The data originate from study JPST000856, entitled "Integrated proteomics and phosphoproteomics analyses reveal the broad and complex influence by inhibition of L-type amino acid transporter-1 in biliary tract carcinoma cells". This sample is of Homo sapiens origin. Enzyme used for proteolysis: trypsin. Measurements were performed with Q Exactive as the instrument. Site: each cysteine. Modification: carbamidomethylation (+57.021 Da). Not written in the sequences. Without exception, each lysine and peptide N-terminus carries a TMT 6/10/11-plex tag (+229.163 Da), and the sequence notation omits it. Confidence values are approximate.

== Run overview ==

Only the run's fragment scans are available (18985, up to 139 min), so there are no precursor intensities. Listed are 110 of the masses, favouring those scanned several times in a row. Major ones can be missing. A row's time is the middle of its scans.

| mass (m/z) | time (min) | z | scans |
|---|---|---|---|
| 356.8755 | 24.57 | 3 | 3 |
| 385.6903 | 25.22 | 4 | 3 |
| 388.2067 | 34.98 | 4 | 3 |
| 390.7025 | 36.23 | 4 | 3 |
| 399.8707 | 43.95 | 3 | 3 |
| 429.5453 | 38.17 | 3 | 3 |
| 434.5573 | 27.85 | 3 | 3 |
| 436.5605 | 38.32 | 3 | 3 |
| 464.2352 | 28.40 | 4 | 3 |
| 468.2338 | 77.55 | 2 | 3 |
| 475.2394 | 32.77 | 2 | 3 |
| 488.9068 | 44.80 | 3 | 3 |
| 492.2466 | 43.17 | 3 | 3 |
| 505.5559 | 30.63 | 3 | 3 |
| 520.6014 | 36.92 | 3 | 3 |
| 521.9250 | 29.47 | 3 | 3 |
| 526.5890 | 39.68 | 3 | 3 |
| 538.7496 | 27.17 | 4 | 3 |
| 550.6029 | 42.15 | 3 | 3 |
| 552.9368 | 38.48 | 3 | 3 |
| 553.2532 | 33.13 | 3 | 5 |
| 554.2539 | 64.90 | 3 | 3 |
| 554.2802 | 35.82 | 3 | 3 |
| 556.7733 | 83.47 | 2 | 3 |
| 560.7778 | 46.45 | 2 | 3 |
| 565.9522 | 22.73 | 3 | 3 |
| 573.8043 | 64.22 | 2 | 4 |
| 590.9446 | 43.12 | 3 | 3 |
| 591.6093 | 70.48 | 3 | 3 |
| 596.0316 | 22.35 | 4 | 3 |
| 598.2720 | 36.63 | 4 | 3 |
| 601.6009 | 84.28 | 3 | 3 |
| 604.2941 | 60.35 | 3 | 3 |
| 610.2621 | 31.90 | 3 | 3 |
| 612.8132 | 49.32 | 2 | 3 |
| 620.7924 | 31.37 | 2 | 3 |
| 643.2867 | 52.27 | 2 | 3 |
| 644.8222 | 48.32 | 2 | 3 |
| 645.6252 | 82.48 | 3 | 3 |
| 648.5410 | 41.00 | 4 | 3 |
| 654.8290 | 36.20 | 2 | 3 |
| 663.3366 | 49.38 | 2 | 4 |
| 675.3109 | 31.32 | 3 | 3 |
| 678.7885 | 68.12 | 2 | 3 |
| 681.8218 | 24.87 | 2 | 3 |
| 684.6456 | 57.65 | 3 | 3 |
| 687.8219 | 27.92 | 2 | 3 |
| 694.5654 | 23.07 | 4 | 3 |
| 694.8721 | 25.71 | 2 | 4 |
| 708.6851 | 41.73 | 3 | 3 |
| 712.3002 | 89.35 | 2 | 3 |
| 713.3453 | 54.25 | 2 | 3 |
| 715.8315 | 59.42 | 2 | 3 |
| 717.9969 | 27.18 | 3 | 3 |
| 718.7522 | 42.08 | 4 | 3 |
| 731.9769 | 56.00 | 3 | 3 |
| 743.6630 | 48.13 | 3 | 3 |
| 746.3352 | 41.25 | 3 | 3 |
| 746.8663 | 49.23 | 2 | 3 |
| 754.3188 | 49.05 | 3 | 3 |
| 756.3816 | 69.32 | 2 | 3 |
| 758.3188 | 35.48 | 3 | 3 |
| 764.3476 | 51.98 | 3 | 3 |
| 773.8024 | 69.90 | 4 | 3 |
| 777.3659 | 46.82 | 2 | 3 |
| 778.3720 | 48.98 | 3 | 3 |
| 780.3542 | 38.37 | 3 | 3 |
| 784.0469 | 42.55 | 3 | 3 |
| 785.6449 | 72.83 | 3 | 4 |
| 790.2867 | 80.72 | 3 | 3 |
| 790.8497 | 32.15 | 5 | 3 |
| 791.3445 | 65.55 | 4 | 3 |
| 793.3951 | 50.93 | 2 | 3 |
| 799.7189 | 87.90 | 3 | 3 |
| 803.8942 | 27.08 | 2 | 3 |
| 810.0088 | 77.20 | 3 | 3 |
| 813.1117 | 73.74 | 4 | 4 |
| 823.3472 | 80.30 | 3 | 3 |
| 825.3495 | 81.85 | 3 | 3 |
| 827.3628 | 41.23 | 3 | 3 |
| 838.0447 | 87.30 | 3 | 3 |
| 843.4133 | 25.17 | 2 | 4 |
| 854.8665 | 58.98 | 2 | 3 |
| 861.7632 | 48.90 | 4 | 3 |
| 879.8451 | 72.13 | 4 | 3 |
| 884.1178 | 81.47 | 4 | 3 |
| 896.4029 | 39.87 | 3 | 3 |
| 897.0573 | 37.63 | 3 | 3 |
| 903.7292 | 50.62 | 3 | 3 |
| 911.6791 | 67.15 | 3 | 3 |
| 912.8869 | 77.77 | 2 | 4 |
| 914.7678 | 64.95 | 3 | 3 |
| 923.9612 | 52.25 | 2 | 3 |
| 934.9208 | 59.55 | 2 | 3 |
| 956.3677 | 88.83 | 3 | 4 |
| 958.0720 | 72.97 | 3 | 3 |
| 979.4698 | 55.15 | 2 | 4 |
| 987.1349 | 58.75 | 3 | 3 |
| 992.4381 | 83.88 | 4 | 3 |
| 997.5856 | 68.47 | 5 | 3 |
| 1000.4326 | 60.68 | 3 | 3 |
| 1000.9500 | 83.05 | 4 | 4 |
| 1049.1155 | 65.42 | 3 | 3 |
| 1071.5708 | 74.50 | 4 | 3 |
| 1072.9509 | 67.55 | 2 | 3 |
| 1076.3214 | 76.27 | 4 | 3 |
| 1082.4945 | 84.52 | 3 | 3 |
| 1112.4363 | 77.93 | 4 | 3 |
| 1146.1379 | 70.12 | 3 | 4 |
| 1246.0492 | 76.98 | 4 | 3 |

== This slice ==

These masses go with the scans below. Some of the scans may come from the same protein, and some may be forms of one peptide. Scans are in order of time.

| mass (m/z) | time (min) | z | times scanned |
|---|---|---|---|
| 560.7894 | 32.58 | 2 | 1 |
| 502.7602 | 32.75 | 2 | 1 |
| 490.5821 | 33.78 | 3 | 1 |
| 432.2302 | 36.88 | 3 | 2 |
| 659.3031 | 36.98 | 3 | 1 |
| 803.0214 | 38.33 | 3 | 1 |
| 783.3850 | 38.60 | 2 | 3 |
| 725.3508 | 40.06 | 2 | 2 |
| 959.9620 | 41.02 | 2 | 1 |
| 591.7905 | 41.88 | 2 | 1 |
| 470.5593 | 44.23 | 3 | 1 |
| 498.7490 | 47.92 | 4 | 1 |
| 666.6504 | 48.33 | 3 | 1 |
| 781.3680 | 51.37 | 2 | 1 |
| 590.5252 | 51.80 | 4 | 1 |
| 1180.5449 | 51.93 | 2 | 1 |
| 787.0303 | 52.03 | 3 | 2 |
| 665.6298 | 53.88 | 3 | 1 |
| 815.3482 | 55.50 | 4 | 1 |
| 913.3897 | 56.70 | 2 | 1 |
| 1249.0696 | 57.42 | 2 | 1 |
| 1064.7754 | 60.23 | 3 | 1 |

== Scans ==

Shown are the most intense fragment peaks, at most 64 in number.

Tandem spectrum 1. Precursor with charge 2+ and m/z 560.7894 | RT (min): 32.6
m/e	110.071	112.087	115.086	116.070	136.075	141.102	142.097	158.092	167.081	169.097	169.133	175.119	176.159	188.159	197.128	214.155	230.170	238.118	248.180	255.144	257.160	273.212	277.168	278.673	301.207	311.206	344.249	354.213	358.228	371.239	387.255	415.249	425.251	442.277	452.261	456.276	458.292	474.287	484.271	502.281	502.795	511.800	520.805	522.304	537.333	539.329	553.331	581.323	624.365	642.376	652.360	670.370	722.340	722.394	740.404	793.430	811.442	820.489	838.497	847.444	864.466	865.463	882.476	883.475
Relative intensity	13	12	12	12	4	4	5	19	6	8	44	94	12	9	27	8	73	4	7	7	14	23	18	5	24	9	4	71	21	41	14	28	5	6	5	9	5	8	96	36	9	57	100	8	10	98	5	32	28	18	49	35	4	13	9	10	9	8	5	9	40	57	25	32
Ions assigned: imm. R-NH3 = 112.087, int PA-CO = 141.102, y1-NH3 = 158.092, int PA = 169.097, int PV-CO = 169.133, y1 = 175.119, int PV = 197.128, tag ion = 230.170, y2-NH3 = 257.160, a1 = 273.212, b1 = 301.207, y3-NH3 = 354.213, b2 = 358.228, y3 = 371.239, a3 = 387.255, b3 = 415.249, y4-NH3 = 425.251, y4 = 442.277, b4-H3PO4 = 484.271, prec-H3PO4++ = 511.800, y5-NH3 = 522.304, y5 = 539.329, b5-H3PO4 = 581.323, b6-H3PO4 = 652.360, y8-H3PO4 = 722.394
Likeliest peptide: AGGS[Phospho]PAPVR
How sure: secure

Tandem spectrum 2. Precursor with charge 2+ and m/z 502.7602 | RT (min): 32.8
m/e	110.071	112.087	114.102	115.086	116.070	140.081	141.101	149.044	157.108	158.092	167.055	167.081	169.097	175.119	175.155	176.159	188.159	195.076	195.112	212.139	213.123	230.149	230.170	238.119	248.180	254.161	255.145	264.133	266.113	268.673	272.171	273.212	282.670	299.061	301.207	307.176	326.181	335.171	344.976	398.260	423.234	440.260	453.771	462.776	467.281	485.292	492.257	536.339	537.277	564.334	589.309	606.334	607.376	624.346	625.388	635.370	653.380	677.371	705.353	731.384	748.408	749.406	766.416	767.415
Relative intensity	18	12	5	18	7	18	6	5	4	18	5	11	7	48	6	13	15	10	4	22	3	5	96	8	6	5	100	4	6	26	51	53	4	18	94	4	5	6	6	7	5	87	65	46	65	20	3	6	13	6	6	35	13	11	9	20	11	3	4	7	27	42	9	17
Ions assigned: imm. R-NH3 = 112.087, int PA-CO = 141.101, y1-H2O = 157.108, y1-NH3 = 158.092, int PA = 169.097, y1 = 175.119, tag ion = 230.170, y2-H2O = 254.161, y2-NH3 = 255.145, y2 = 272.171, a1 = 273.212, b1 = 301.207, y3-NH3 = 326.181, b2 = 398.260, y4-NH3 = 423.234, y4 = 440.260, prec-H3PO4++ = 453.771, b3-H3PO4 = 467.281, b4-H3PO4 = 564.334, y6-H3PO4 = 606.334, b5-H3PO4 = 635.370
Likeliest peptide: APS[Phospho]PAPR
How sure: probable

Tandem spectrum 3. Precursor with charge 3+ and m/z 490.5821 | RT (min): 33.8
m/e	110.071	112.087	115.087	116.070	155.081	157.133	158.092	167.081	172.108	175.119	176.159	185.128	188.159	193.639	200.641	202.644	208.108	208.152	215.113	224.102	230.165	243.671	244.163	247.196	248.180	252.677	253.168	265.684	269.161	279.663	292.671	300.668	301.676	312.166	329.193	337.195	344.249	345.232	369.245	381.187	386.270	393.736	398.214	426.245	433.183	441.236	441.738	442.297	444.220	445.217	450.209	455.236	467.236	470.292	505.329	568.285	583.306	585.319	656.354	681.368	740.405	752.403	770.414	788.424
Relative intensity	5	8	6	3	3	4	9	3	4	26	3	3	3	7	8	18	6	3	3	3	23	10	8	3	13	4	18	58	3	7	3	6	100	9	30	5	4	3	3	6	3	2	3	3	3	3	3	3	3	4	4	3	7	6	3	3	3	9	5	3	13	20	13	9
Ions assigned: imm. R-NH3 = 112.087, int PG = 155.081, int AL-CO = 157.133, y1-NH3 = 158.092, y1 = 175.119, int AL = 185.128, b1++ = 193.639, y2-NH3 = 215.113, b2++ = 244.163, b3-H2O++ = 292.671, b3++ = 301.676, y3-NH3 = 312.166, y3 = 329.193, b4++ = 337.195, b1 = 386.270, b5++ = 393.736, y4-H3PO4 = 398.214, b2-NH3 = 470.292, b3-NH3 = 585.319, b4-NH3 = 656.354, y8-H3PO4 = 770.414
Likeliest peptide: RTDALTSS[Phospho]PGR
How sure: favoured
Other possibilities: RTDALTS[Phospho]SPGR (outside chance); RTDALT[Phospho]SSPGR (outside chance)
Positional isomers that this scan does not fully resolve.

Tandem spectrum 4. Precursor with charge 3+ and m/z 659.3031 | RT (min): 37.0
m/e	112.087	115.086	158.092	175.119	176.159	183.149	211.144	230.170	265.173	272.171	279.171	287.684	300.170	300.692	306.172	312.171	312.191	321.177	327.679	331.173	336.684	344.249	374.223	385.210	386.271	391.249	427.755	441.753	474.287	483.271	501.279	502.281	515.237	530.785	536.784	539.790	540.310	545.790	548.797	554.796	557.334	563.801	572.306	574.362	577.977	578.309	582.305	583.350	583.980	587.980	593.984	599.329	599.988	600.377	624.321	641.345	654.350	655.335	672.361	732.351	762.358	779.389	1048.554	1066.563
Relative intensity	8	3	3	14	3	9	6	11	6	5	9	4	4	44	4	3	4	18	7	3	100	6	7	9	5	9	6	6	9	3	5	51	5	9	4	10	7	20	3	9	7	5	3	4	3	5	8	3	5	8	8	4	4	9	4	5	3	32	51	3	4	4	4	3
Ions assigned: imm. R-NH3 = 112.087, y1-NH3 = 158.092, y1 = 175.119, int PL-CO = 183.149, int PL = 211.144, tag ion = 230.170, b3++ = 279.171, int PLT = 312.191, y6-H3PO4++ = 321.177, b4-H2O++ = 327.679, y3-H3PO4 = 331.173, b4++ = 336.684, b5++ = 385.210, b1 = 386.271, b6++ = 441.753, b7-H2O++ = 483.271, b3-NH3 = 540.310, b3 = 557.334, y6-H3PO4 = 641.345, b4-H2O = 654.350, b4-NH3 = 655.335, b4 = 672.361
Likeliest peptide: RGNDPLTSS[Phospho]PGRSS[Phospho]R
How sure: outside chance
Other possibilities: RGNDPLTSS[Phospho]PGRS[Phospho]SR (outside chance); RGNDPLT[Phospho]SSPGRSS[Phospho]R (outside chance); RGNDPLT[Phospho]SSPGRS[Phospho]SR (outside chance)
Positional isomers that this scan does not fully resolve.

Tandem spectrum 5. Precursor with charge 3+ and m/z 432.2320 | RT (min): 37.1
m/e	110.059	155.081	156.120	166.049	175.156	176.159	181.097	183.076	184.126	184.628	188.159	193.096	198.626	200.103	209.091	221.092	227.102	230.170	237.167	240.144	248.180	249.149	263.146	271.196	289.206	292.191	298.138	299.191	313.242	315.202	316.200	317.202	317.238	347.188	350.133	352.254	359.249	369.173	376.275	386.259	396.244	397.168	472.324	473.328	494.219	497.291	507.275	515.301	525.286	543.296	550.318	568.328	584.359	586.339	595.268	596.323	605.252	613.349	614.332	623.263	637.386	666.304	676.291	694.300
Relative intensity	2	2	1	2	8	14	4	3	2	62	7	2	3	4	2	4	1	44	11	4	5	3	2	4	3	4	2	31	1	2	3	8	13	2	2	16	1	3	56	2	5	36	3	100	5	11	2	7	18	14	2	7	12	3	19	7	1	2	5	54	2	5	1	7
Ions assigned: int AQ = 200.103, int PE-H2O = 209.091, int PE = 227.102, tag ion = 230.170, y2++ = 237.167, int PEA = 298.138, y1-NH3 = 359.249, a1 = 369.173, y1 = 376.275, b2-H3PO4 = 396.244, b1 = 397.168, y2 = 473.328, b2 = 494.219, b3-H3PO4 = 525.286, y3-NH3 = 584.359, a3 = 595.268, b4-H3PO4 = 596.323, b3-H2O = 605.252, b3 = 623.263, a4 = 666.304, b4-H2O = 676.291, b4 = 694.300
Likeliest peptide: S[Phospho]PEAQPK
How sure: secure

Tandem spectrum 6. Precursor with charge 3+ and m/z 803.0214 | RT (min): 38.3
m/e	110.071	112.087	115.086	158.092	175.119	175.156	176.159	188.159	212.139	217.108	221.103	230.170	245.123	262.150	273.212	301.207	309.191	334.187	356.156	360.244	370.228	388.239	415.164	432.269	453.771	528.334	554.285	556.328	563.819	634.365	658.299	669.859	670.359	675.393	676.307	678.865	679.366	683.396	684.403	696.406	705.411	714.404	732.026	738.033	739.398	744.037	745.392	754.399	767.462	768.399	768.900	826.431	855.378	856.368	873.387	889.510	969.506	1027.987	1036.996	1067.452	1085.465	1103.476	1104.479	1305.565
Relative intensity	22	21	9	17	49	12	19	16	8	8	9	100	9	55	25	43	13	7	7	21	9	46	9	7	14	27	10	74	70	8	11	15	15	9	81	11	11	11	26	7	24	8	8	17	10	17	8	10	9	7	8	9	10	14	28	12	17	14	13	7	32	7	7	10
Ions assigned: imm. H = 110.071, imm. R-NH3 = 112.087, y1-NH3 = 158.092, y1 = 175.119, tag ion = 230.170, y2-NH3 = 245.123, y2 = 262.150, a1 = 273.212, b1 = 301.207, a2 = 360.244, b2-H2O = 370.228, b2 = 388.239, int PGME = 415.164, b7++ = 453.771, a4 = 528.334, b4 = 556.328, b9-H3PO4++ = 563.819, y6-H2O = 658.299, b11-H3PO4++ = 669.859, b11-H3PO4++ isotope = 670.359, y6 = 676.307, y8-H3PO4 = 873.387, b7-NH3 = 889.510, y10-H3PO4 = 1085.465
Likeliest peptide: ASPAPPRHT[Phospho]PDQS[Phospho]PGMESR
How sure: secure

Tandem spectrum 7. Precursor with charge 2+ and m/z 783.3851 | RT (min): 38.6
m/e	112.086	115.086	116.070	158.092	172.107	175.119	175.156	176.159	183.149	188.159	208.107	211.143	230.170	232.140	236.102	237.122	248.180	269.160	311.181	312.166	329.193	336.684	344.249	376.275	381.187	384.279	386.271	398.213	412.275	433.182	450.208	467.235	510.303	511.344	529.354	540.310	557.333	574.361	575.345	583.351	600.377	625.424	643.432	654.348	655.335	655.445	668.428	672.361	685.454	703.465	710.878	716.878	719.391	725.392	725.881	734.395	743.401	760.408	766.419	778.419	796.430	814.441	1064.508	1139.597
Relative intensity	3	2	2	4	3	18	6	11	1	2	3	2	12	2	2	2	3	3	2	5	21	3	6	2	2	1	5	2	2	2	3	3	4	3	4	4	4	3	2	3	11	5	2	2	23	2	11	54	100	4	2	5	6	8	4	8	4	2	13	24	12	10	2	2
Ions assigned: imm. R-NH3 = 112.086, y1-NH3 = 158.092, y1 = 175.119, tag ion = 230.170, y2 = 232.140, y3-H2O = 311.181, y3-NH3 = 312.166, y3 = 329.193, b1 = 386.271, y4-H3PO4 = 398.213, b3-NH3 = 540.310, b3 = 557.333, b4-H2O = 654.348, b4-NH3 = 655.335, b4 = 672.361, prec-H3PO4++ = 734.395, y8-H3PO4 = 796.430, b9-H3PO4 = 1139.597
Likeliest peptide: RGNDPLTSS[Phospho]PGR
How sure: probable

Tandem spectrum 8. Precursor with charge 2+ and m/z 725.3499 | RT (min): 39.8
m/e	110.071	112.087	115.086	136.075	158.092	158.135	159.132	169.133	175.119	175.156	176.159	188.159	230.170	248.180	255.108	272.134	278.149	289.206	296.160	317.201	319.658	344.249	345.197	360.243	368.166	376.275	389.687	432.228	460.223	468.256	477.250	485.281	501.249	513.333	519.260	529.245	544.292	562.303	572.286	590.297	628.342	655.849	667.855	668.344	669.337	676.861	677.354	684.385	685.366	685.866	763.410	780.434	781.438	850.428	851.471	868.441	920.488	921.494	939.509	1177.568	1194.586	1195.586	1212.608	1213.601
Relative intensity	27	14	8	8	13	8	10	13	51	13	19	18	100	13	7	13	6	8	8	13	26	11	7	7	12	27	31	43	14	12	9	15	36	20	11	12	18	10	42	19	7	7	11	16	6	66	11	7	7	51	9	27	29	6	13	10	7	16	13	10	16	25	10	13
Ions assigned: imm. R-NH3 = 112.087, y1-NH3 = 158.092, y1 = 175.119, tag ion = 230.170, y2-NH3 = 272.134, int PPT-H2O = 278.149, a1 = 289.206, int PPT = 296.160, b1 = 317.201, b2 = 432.228, y4-NH3 = 468.256, y4 = 485.281, b3-H3PO4 = 501.249, b4-H3PO4 = 572.286, b5-H3PO4 = 669.337, y7-NH3 = 763.410, y7 = 780.434, y8 = 851.471, y9-H3PO4 = 920.488
Likeliest peptide: SDS[Phospho]APPTPVNR
How sure: secure

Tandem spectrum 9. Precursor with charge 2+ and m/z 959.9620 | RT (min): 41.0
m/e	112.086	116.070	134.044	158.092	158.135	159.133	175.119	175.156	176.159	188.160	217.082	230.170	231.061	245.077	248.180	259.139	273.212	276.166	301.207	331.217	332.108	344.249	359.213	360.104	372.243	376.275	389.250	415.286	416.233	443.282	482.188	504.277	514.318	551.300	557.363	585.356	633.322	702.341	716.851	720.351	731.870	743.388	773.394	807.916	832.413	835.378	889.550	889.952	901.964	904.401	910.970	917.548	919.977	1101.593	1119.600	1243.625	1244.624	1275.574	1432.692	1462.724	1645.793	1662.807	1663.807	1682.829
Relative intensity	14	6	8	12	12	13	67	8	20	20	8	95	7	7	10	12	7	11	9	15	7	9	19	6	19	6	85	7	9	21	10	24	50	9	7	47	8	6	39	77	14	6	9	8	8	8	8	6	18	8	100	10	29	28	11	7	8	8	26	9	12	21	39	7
Ions assigned: imm. R-NH3 = 112.086, y1-NH3 = 158.092, y1 = 175.119, int SE = 217.082, tag ion = 230.170, int ED = 245.077, y2-NH3 = 259.139, y2 = 276.166, a1 = 331.217, int DSE = 332.108, b1 = 359.213, y3 = 389.250, b2 = 416.233, y4 = 504.277, b7-H3PO4++ = 551.300, y5 = 633.322, y6-H2O = 702.341, b10-H3PO4++ = 716.851, y6 = 720.351, y12-H3PO4++ = 731.870, b11-H3PO4++ = 773.394, y7 = 835.378, a5 = 889.550, y8-H3PO4 = 904.401, prec-H3PO4++ = 910.970, b5 = 917.548, b7-H3PO4 = 1101.593, b10-H3PO4 = 1432.692, y12-H3PO4 = 1462.724
Likeliest peptide: EGGSKS[Phospho]DSEDITR
How sure: probable

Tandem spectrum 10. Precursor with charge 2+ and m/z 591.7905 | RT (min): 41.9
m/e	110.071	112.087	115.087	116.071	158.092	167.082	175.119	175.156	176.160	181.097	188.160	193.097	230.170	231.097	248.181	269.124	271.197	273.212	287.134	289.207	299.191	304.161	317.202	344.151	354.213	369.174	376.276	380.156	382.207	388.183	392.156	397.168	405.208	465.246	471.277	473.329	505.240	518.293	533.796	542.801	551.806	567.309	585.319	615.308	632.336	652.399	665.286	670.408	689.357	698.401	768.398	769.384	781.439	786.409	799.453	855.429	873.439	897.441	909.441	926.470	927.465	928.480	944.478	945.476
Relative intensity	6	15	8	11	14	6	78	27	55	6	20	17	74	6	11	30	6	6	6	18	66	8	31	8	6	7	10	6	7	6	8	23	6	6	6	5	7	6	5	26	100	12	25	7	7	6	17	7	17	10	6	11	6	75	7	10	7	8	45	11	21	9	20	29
Ions assigned: imm. R-NH3 = 112.087, y1-NH3 = 158.092, y1 = 175.119, tag ion = 230.170, int PGN = 269.124, y2-NH3 = 287.134, y2 = 304.161, a1 = 369.174, int PGNL = 382.207, y3-NH3 = 388.183, b1 = 397.168, y3 = 405.208, y4 = 518.293, prec-H3PO4++ = 542.801, b4-H3PO4 = 567.309, y5-NH3 = 615.308, y5 = 632.336, b4 = 665.286, y6 = 689.357, y7-H2O = 768.398, y7-NH3 = 769.384, b6-H3PO4 = 781.439, y7 = 786.409
Likeliest peptide: S[Phospho]PGNLTER
How sure: secure

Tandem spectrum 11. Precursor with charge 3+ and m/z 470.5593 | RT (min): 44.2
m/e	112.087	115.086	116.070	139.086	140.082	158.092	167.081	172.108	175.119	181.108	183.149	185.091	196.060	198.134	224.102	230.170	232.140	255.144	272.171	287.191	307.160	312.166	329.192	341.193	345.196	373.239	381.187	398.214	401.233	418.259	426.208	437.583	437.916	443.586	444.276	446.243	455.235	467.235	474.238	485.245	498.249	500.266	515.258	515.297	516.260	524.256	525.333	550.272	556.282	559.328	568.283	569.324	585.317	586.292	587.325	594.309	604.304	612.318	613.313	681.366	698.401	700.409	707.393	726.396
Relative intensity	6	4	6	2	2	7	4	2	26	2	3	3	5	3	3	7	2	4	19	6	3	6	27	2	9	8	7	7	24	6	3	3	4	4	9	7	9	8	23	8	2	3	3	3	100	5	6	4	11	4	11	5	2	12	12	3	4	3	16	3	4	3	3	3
Against scan 7, the neutral mass is about 156.10 Da lighter. Recurring here: that scan's y1, y2 and y3. Shifted by that mass: scan 7's b3 to 401.233 (b2 here), b4 to 516.260 (b3 here).
Ions assigned: imm. R-NH3 = 112.087, y1-NH3 = 158.092, y1 = 175.119, tag ion = 230.170, y2 = 232.140, b1 = 287.191, y3-NH3 = 312.166, y3 = 329.192, a2 = 373.239, y4-H3PO4 = 398.214, b2 = 401.233, y5-H3PO4 = 485.245, b3-H2O = 498.249, b3 = 516.260, a4 = 585.317, y6-H3PO4 = 586.292, b4 = 613.313, a5 = 698.401, b5 = 726.396
Likeliest peptide: GNDPLTSS[Phospho]PGR
How sure: probable
Other possibilities: GNDPLTS[Phospho]SPGR (outside chance)
Positional isomers that this scan does not fully resolve.

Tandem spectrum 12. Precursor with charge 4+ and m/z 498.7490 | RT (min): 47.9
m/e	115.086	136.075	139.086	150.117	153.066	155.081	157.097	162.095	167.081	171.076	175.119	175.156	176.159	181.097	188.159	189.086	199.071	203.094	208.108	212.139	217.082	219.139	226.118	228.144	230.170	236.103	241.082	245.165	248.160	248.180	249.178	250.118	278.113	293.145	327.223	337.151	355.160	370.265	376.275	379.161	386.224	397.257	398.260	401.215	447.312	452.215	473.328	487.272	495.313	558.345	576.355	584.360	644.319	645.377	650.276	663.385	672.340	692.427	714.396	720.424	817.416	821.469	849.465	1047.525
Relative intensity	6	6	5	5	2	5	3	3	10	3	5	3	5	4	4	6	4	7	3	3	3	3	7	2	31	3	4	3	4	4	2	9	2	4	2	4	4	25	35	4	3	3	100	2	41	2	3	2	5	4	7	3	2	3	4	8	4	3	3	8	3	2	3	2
Ions assigned: int SE-CO = 189.086, int SE-H2O = 199.071, int SE = 217.082, int PQ = 226.118, tag ion = 230.170, b1 = 327.223, int PQE-H2O = 337.151, int PQE = 355.160, a2 = 370.265, y1 = 376.275, b2 = 398.260, y2 = 447.312, int PPQE = 452.215, b3 = 495.313, y3-H2O = 558.345, y3 = 576.355, y4-H2O = 645.377, y4 = 663.385, a5 = 692.427, b5 = 720.424, a6 = 821.469, b6 = 849.465, b8-H3PO4 = 1047.525
Likeliest peptide: PAPPQEES[Phospho]PSSEAK
How sure: probable
Other possibilities: PAPPQEESPS[Phospho]SEAK (outside chance)
Positional isomers that this scan does not fully resolve.

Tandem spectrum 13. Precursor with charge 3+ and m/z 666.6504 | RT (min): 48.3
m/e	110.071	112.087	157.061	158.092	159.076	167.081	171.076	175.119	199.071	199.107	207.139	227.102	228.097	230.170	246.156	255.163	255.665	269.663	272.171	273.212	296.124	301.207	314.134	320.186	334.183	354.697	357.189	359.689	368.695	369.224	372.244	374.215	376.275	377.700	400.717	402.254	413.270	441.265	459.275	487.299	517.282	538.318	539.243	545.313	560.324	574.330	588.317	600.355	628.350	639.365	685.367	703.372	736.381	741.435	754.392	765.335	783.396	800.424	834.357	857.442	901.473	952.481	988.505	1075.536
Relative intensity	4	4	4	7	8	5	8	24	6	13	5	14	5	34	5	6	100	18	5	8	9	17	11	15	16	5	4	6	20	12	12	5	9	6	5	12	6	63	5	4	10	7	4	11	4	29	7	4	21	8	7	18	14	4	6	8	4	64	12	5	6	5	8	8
Ions assigned: imm. R-NH3 = 112.087, y1-NH3 = 158.092, int SA = 159.076, y1 = 175.119, int TP = 199.107, int PE = 227.102, tag ion = 230.170, y2 = 246.156, a1 = 273.212, int PES-H2O = 296.124, b1 = 301.207, int PES = 314.134, y3-NH3 = 357.189, b2 = 372.244, y3 = 374.215, y7++ = 400.717, b3-H3PO4 = 441.265, y4 = 487.299, b4-H3PO4 = 538.318, b3 = 539.243, y5 = 574.330, y6-H2O = 685.367, y6 = 703.372, b6-H3PO4 = 754.392, b5 = 765.335, y7-NH3 = 783.396, y7 = 800.424, b6-H2O = 834.357, y8 = 901.473, y9 = 988.505, y10 = 1075.536
Likeliest peptide: AAS[Phospho]PESASSTPESLQAR
How sure: secure

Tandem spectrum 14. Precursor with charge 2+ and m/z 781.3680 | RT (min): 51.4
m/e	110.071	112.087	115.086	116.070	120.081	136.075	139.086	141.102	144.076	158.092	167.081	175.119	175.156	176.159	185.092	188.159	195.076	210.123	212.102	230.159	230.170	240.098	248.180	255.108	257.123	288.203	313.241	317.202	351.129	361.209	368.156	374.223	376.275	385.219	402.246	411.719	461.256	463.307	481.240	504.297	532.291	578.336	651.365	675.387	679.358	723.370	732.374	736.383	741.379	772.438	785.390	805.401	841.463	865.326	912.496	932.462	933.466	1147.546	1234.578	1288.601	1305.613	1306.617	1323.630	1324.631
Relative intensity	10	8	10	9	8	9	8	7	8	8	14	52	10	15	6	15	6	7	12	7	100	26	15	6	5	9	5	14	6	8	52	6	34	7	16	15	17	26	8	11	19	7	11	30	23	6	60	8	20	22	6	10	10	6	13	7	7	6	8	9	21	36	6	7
Ions assigned: imm. R-NH3 = 112.087, imm. F = 120.081, y1-NH3 = 158.092, y1 = 175.119, tag ion = 230.170, y2 = 288.203, b1 = 317.202, b2 = 374.223, y3-NH3 = 385.219, y3 = 402.246, b3 = 461.256, a4 = 504.297, b4 = 532.291, a5 = 651.365, b5 = 679.358, prec-H3PO4++ = 732.374, b6 = 736.383, y7-H3PO4 = 785.390, b7-H3PO4 = 805.401, y8-H3PO4 = 932.462, b8-H3PO4 = 933.466, y11-H3PO4 = 1147.546
Likeliest peptide: SGSAFGS[Phospho]QENLR
How sure: secure

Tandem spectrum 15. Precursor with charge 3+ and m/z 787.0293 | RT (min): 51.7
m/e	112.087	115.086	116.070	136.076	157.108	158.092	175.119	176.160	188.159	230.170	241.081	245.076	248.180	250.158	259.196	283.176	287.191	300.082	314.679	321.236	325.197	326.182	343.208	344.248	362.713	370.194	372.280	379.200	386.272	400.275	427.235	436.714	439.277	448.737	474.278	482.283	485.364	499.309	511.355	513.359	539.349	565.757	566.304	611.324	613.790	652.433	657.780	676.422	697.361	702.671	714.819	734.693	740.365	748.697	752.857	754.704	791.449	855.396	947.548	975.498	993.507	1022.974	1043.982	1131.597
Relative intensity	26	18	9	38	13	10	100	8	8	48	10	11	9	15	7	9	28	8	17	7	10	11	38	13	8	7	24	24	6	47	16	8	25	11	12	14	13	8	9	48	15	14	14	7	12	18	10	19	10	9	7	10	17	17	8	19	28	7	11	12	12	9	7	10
Ions assigned: imm. R-NH3 = 112.087, imm. Y = 136.076, y1-H2O = 157.108, y1-NH3 = 158.092, y1 = 175.119, tag ion = 230.170, int DE = 245.076, y4++ = 250.158, y5++ = 314.679, y3-H2O = 325.197, y3-NH3 = 326.182, y3 = 343.208, y6-H2O++ = 370.194, y6++ = 379.200, b1 = 386.272, y7++ = 436.714, b6++ = 474.278, y4-NH3 = 482.283, y4 = 499.309, b3-NH3 = 539.349, y9++ = 565.757, b8-H3PO4++ = 566.304, y5-NH3 = 611.324, b4-NH3 = 652.433, y11-H3PO4++ = 657.780, y6-NH3 = 740.365, b11-H3PO4++ = 752.857, y7-NH3 = 855.396, b6 = 947.548, b8-H3PO4 = 1131.597
Likeliest peptide: RGLLYDS[Phospho]DEEDEERPAR
How sure: secure

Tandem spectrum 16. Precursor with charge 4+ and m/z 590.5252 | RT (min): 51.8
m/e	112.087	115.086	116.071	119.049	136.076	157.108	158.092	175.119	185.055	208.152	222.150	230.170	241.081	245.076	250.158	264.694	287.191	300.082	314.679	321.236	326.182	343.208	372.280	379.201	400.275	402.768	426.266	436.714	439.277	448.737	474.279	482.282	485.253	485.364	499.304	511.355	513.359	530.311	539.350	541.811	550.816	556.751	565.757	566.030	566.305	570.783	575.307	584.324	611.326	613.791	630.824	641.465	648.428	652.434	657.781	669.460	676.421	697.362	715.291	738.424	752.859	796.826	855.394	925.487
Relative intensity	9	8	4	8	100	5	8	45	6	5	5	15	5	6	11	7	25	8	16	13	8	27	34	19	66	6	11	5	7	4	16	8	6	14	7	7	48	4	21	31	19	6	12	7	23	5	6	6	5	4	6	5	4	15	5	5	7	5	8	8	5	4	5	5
Same neutral mass as scan 15, at another charge and at about the same time. Recurring here: that scan's y1, y3, y4, y4++, y5++, y6++, y7++ and y9++.
Ions assigned: imm. R-NH3 = 112.087, imm. Y = 136.076, y1-H2O = 157.108, y1-NH3 = 158.092, y1 = 175.119, b2++ = 222.150, tag ion = 230.170, int DE = 245.076, y4++ = 250.158, y5++ = 314.679, y3-NH3 = 326.182, y3 = 343.208, y6++ = 379.201, b2-NH3 = 426.266, y7++ = 436.714, b6++ = 474.279, y4-NH3 = 482.282, y4 = 499.304, b3-NH3 = 539.350, y9-H2O++ = 556.751, y9++ = 565.757, prec-H3PO4++++ = 566.030, b8-H3PO4++ = 566.305, y5-NH3 = 611.326, b9-H3PO4++ = 630.824, a4 = 641.465, b4-NH3 = 652.434, y11-H3PO4++ = 657.781, b4 = 669.460, y12-H3PO4++ = 715.291, b11-H3PO4++ = 752.859, y13-H3PO4++ = 796.826, y7-NH3 = 855.394
Likeliest peptide: RGLLYDS[Phospho]DEEDEERPAR
How sure: secure

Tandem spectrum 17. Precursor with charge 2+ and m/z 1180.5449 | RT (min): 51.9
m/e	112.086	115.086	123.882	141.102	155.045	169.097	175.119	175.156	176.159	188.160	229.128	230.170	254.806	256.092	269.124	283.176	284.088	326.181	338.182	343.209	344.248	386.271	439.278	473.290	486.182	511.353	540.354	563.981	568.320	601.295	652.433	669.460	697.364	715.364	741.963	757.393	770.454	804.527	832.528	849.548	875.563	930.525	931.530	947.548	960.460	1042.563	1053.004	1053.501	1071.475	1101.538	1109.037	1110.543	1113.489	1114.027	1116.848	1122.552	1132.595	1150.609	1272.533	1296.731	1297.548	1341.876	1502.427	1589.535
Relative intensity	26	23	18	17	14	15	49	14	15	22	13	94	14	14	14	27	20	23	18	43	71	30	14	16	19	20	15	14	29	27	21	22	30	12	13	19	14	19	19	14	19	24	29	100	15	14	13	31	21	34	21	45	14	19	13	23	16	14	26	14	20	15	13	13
Ions assigned: imm. R-NH3 = 112.086, y1 = 175.119, y2-NH3 = 229.128, tag ion = 230.170, y3-NH3 = 326.181, y3 = 343.209, b1 = 386.271, b4-NH3 = 652.433, b4 = 669.460, y6 = 757.393, a5 = 804.527, b5 = 832.528, b6-NH3 = 930.525, b6-NH3 isotope = 931.530, b6 = 947.548
Likeliest peptide: RGLLYDS[Phospho]DEEDEERPAR with an M+1 precursor
How sure: probable

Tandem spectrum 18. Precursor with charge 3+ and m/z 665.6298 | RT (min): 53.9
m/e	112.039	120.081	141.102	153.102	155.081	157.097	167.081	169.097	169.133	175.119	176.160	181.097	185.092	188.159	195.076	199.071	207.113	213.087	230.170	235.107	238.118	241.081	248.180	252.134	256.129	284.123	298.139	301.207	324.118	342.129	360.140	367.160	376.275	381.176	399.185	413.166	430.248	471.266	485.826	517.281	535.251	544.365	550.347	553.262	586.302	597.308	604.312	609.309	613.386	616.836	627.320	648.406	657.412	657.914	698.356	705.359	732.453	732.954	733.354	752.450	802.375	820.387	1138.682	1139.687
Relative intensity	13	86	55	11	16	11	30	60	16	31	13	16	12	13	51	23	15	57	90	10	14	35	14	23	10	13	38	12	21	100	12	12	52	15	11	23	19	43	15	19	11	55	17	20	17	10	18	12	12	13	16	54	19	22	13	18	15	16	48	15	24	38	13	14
Ions assigned: imm. F = 120.081, y1 = 175.119, tag ion = 230.170, b1 = 301.207, b2 = 430.248, y4 = 471.266, b3 = 517.281, b4-H2O = 586.302, b4 = 604.312, y6-H3PO4 = 627.320, y7-H3PO4 = 698.356, a5 = 705.359, b5 = 733.354, b6-H2O = 802.375, b6 = 820.387
Likeliest peptide: AESSESFTMASS[Phospho]PAQR
How sure: favoured
Other possibilities: AESSESFTMAS[Phospho]SPAQR (outside chance)
Positional isomers that this scan does not fully resolve.

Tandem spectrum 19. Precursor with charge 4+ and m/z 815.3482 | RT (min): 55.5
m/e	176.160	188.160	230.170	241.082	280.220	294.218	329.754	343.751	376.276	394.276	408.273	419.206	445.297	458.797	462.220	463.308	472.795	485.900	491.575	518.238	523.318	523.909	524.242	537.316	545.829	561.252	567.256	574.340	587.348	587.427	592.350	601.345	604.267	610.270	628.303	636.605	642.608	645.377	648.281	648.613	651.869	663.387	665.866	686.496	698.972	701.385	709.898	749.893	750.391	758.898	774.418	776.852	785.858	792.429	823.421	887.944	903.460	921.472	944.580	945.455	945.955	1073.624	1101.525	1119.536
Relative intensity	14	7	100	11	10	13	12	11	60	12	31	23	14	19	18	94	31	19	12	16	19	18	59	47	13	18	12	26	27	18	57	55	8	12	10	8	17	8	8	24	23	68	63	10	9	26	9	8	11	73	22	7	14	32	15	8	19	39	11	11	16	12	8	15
Ions assigned: no assignments
Likeliest peptide: no reliable match

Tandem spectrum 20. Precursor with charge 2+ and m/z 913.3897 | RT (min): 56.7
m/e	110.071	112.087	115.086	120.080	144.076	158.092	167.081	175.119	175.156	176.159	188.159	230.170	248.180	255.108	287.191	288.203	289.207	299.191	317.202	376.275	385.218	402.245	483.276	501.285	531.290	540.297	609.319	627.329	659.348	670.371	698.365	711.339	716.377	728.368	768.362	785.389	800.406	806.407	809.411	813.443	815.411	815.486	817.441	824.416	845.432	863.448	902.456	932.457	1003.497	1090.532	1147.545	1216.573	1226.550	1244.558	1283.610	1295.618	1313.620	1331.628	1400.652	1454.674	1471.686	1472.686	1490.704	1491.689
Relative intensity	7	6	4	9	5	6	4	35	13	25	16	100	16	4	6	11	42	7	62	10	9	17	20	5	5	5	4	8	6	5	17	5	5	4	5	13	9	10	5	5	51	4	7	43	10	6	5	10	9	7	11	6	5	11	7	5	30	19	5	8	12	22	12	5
Against scan 14, the neutral mass is about 264.04 Da heavier. Recurring here: that scan's y1, y2 and y3.
Ions assigned: imm. R-NH3 = 112.087, imm. F = 120.080, y1-NH3 = 158.092, y1 = 175.119, tag ion = 230.170, y2 = 288.203, y3-NH3 = 385.218, y3 = 402.245, b3-H3PO4 = 483.276, y4 = 531.290, b4-H3PO4 = 540.297, b5-H3PO4 = 627.329, y5 = 659.348, b6-H3PO4 = 698.365, y6-H3PO4 = 728.368, y7-H3PO4 = 785.389, b7-H3PO4 = 845.432, b8-H3PO4 = 902.456, y8-H3PO4 = 932.457, y9-H3PO4 = 1003.497, y10-H3PO4 = 1090.532, y11-H3PO4 = 1147.545, y13-H3PO4 = 1331.628
Likeliest peptide: S[Phospho]PSGSAFGS[Phospho]QENLR
How sure: uncertain
Other possibilities: SPS[Phospho]GSAFGS[Phospho]QENLR (outside chance)
Positional isomers that this scan does not fully resolve.

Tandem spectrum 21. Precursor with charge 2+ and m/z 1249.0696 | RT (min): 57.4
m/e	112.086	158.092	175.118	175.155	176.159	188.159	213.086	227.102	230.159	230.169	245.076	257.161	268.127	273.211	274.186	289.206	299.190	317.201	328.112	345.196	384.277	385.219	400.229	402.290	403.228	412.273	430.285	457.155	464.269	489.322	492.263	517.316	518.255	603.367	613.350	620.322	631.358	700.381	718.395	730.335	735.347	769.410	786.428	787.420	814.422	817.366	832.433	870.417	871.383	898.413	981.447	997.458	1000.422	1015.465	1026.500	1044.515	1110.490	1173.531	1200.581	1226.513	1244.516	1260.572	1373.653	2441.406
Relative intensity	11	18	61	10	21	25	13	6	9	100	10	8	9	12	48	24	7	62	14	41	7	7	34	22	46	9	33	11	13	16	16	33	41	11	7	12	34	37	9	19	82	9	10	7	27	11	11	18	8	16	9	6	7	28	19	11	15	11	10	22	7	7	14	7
Ions assigned: imm. R-NH3 = 112.086, y1-NH3 = 158.092, y1 = 175.118, int PD = 213.086, tag ion = 230.169, int DE = 245.076, y2-NH3 = 257.161, y2 = 274.186, a1 = 289.206, b1 = 317.201, int PDD = 328.112, y3-H2O = 385.219, a2 = 402.290, y3 = 403.228, b2-H2O = 412.273, b2 = 430.285, int PDDE = 457.155, a3 = 489.322, b3 = 517.316, y4 = 518.255, a4 = 603.367, b4-H2O = 613.350, b4 = 631.358, b5-H2O = 700.381, b5 = 718.395, y6 = 730.335, b6-H2O = 814.422, y7 = 817.366, b6 = 832.433, y9-H2O = 997.458, y9 = 1015.465, b8-H2O = 1026.500, b8 = 1044.515, y11 = 1173.531
Likeliest peptide: SLSNSNPDIS[Phospho]GTPTSPDDEVR
How sure: uncertain
Other possibilities: SLSNS[Phospho]NPDISGTPTSPDDEVR (uncertain)
Positional isomers that this scan does not fully resolve.

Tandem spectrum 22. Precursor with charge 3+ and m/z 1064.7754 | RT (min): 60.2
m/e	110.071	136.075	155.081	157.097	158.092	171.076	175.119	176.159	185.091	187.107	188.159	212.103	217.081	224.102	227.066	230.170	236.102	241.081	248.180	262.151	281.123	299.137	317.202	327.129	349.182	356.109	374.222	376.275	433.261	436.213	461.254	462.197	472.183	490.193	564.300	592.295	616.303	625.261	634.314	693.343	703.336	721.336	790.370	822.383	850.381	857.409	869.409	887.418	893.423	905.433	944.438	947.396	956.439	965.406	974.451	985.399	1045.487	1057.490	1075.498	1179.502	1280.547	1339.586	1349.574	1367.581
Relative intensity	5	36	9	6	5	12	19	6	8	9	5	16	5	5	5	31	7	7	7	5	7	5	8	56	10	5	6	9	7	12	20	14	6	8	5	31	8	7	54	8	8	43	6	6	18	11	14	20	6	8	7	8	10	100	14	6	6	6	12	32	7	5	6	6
Ions assigned: imm. Y = 136.075, int PG = 155.081, int SP-CO = 157.097, y1-NH3 = 158.092, y1 = 175.119, int SP = 185.091, int PGG = 212.103, int DT = 217.081, tag ion = 230.170, y2 = 262.151, b1 = 317.202, int PGGD = 327.129, y3 = 349.182, b2 = 374.222, a3 = 433.261, y4 = 436.213, b3 = 461.254, int PGGDY = 490.193, a4 = 564.300, b4 = 592.295, y6-H2O = 616.303, y6 = 634.314, a5 = 693.343, b5 = 721.336, y8-H3PO4 = 790.370, a6 = 822.383, b6 = 850.381, y9-H3PO4 = 887.418, b7-H2O = 947.396, b7 = 965.406, y10-H3PO4 = 974.451, y9 = 985.399, y11-H3PO4 = 1075.498, b9 = 1179.502, b10 = 1280.547, a11 = 1339.586, b11-H2O = 1349.574, b11 = 1367.581
Likeliest peptide: SGSMEEDVDTSPGGDYYTSPSS[Phospho]PTSSSR
How sure: secure

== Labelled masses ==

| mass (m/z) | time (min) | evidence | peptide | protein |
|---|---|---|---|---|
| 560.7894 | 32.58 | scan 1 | AGGS[Phospho]PAPVR | MAP7D1 |
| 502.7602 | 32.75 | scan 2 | APS[Phospho]PAPR | - |
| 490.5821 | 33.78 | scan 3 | RTDALTSS[Phospho]PGR (site uncertain) | MCM2 |
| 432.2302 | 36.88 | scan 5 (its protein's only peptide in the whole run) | S[Phospho]PEAQPK | ADAR (rests on one peptide) |
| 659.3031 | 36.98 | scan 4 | RGNDPLTSS[Phospho]PGRSS[Phospho]R (site uncertain) | MCM2 |
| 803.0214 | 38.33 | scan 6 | ASPAPPRHT[Phospho]PDQS[Phospho]PGMESR | GPRIN1 |
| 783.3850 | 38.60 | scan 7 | RGNDPLTSS[Phospho]PGR | MCM2 |
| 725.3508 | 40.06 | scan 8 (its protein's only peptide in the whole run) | SDS[Phospho]APPTPVNR | RALGAPB (rests on one peptide) |
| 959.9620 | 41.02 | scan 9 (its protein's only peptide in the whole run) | EGGSKS[Phospho]DSEDITR | MEIS1 (rests on one peptide) |
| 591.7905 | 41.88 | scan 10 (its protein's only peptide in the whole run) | S[Phospho]PGNLTER | SHARPIN (rests on one peptide) |
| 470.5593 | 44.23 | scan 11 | GNDPLTSS[Phospho]PGR (site uncertain) | MCM2 |
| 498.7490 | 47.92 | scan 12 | PAPPQEES[Phospho]PSSEAK (site uncertain) | MAP7D1 |
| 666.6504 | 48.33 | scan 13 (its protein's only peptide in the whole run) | AAS[Phospho]PESASSTPESLQAR | CENPT (rests on one peptide) |
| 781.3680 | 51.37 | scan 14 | SGSAFGS[Phospho]QENLR | DOCK7 |
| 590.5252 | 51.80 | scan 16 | RGLLYDS[Phospho]DEEDEERPAR | MCM2 |
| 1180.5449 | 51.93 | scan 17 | RGLLYDS[Phospho]DEEDEERPAR with an M+1 precursor | MCM2 |
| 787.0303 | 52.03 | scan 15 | RGLLYDS[Phospho]DEEDEERPAR | MCM2 |
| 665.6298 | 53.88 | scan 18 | AESSESFTMASS[Phospho]PAQR (site uncertain) | MCM2 |
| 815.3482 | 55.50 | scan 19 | unknown | - |
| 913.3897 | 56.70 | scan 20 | S[Phospho]PSGSAFGS[Phospho]QENLR (site uncertain) | DOCK7 |
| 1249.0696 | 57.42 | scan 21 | SLSNSNPDIS[Phospho]GTPTSPDDEVR (site uncertain) | DOCK7 |
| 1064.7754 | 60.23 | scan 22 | SGSMEEDVDTSPGGDYYTSPSS[Phospho]PTSSSR | NFIC |

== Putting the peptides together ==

- Scans 1 and 12: 2 peptides of MAP7 domain-containing protein 1 (MAP7D1, Q3KQU3). These scans cover residues 79-92 and 396-404 of its 841 residues.
- Scans 3, 4, 7, 11, 15, 16, 17 and 18: 6 peptides of DNA replication licensing factor MCM2 (MCM2, P49736). These scans cover residues 2-17, 19-44 and 133-149 of its 904 residues.
- Scans 14, 20 and 21: 3 peptides of Dedicator of cytokinesis protein 7 (DOCK7, Q96N67). These scans cover residues 896-916 and 1430-1443 of its 2140 residues.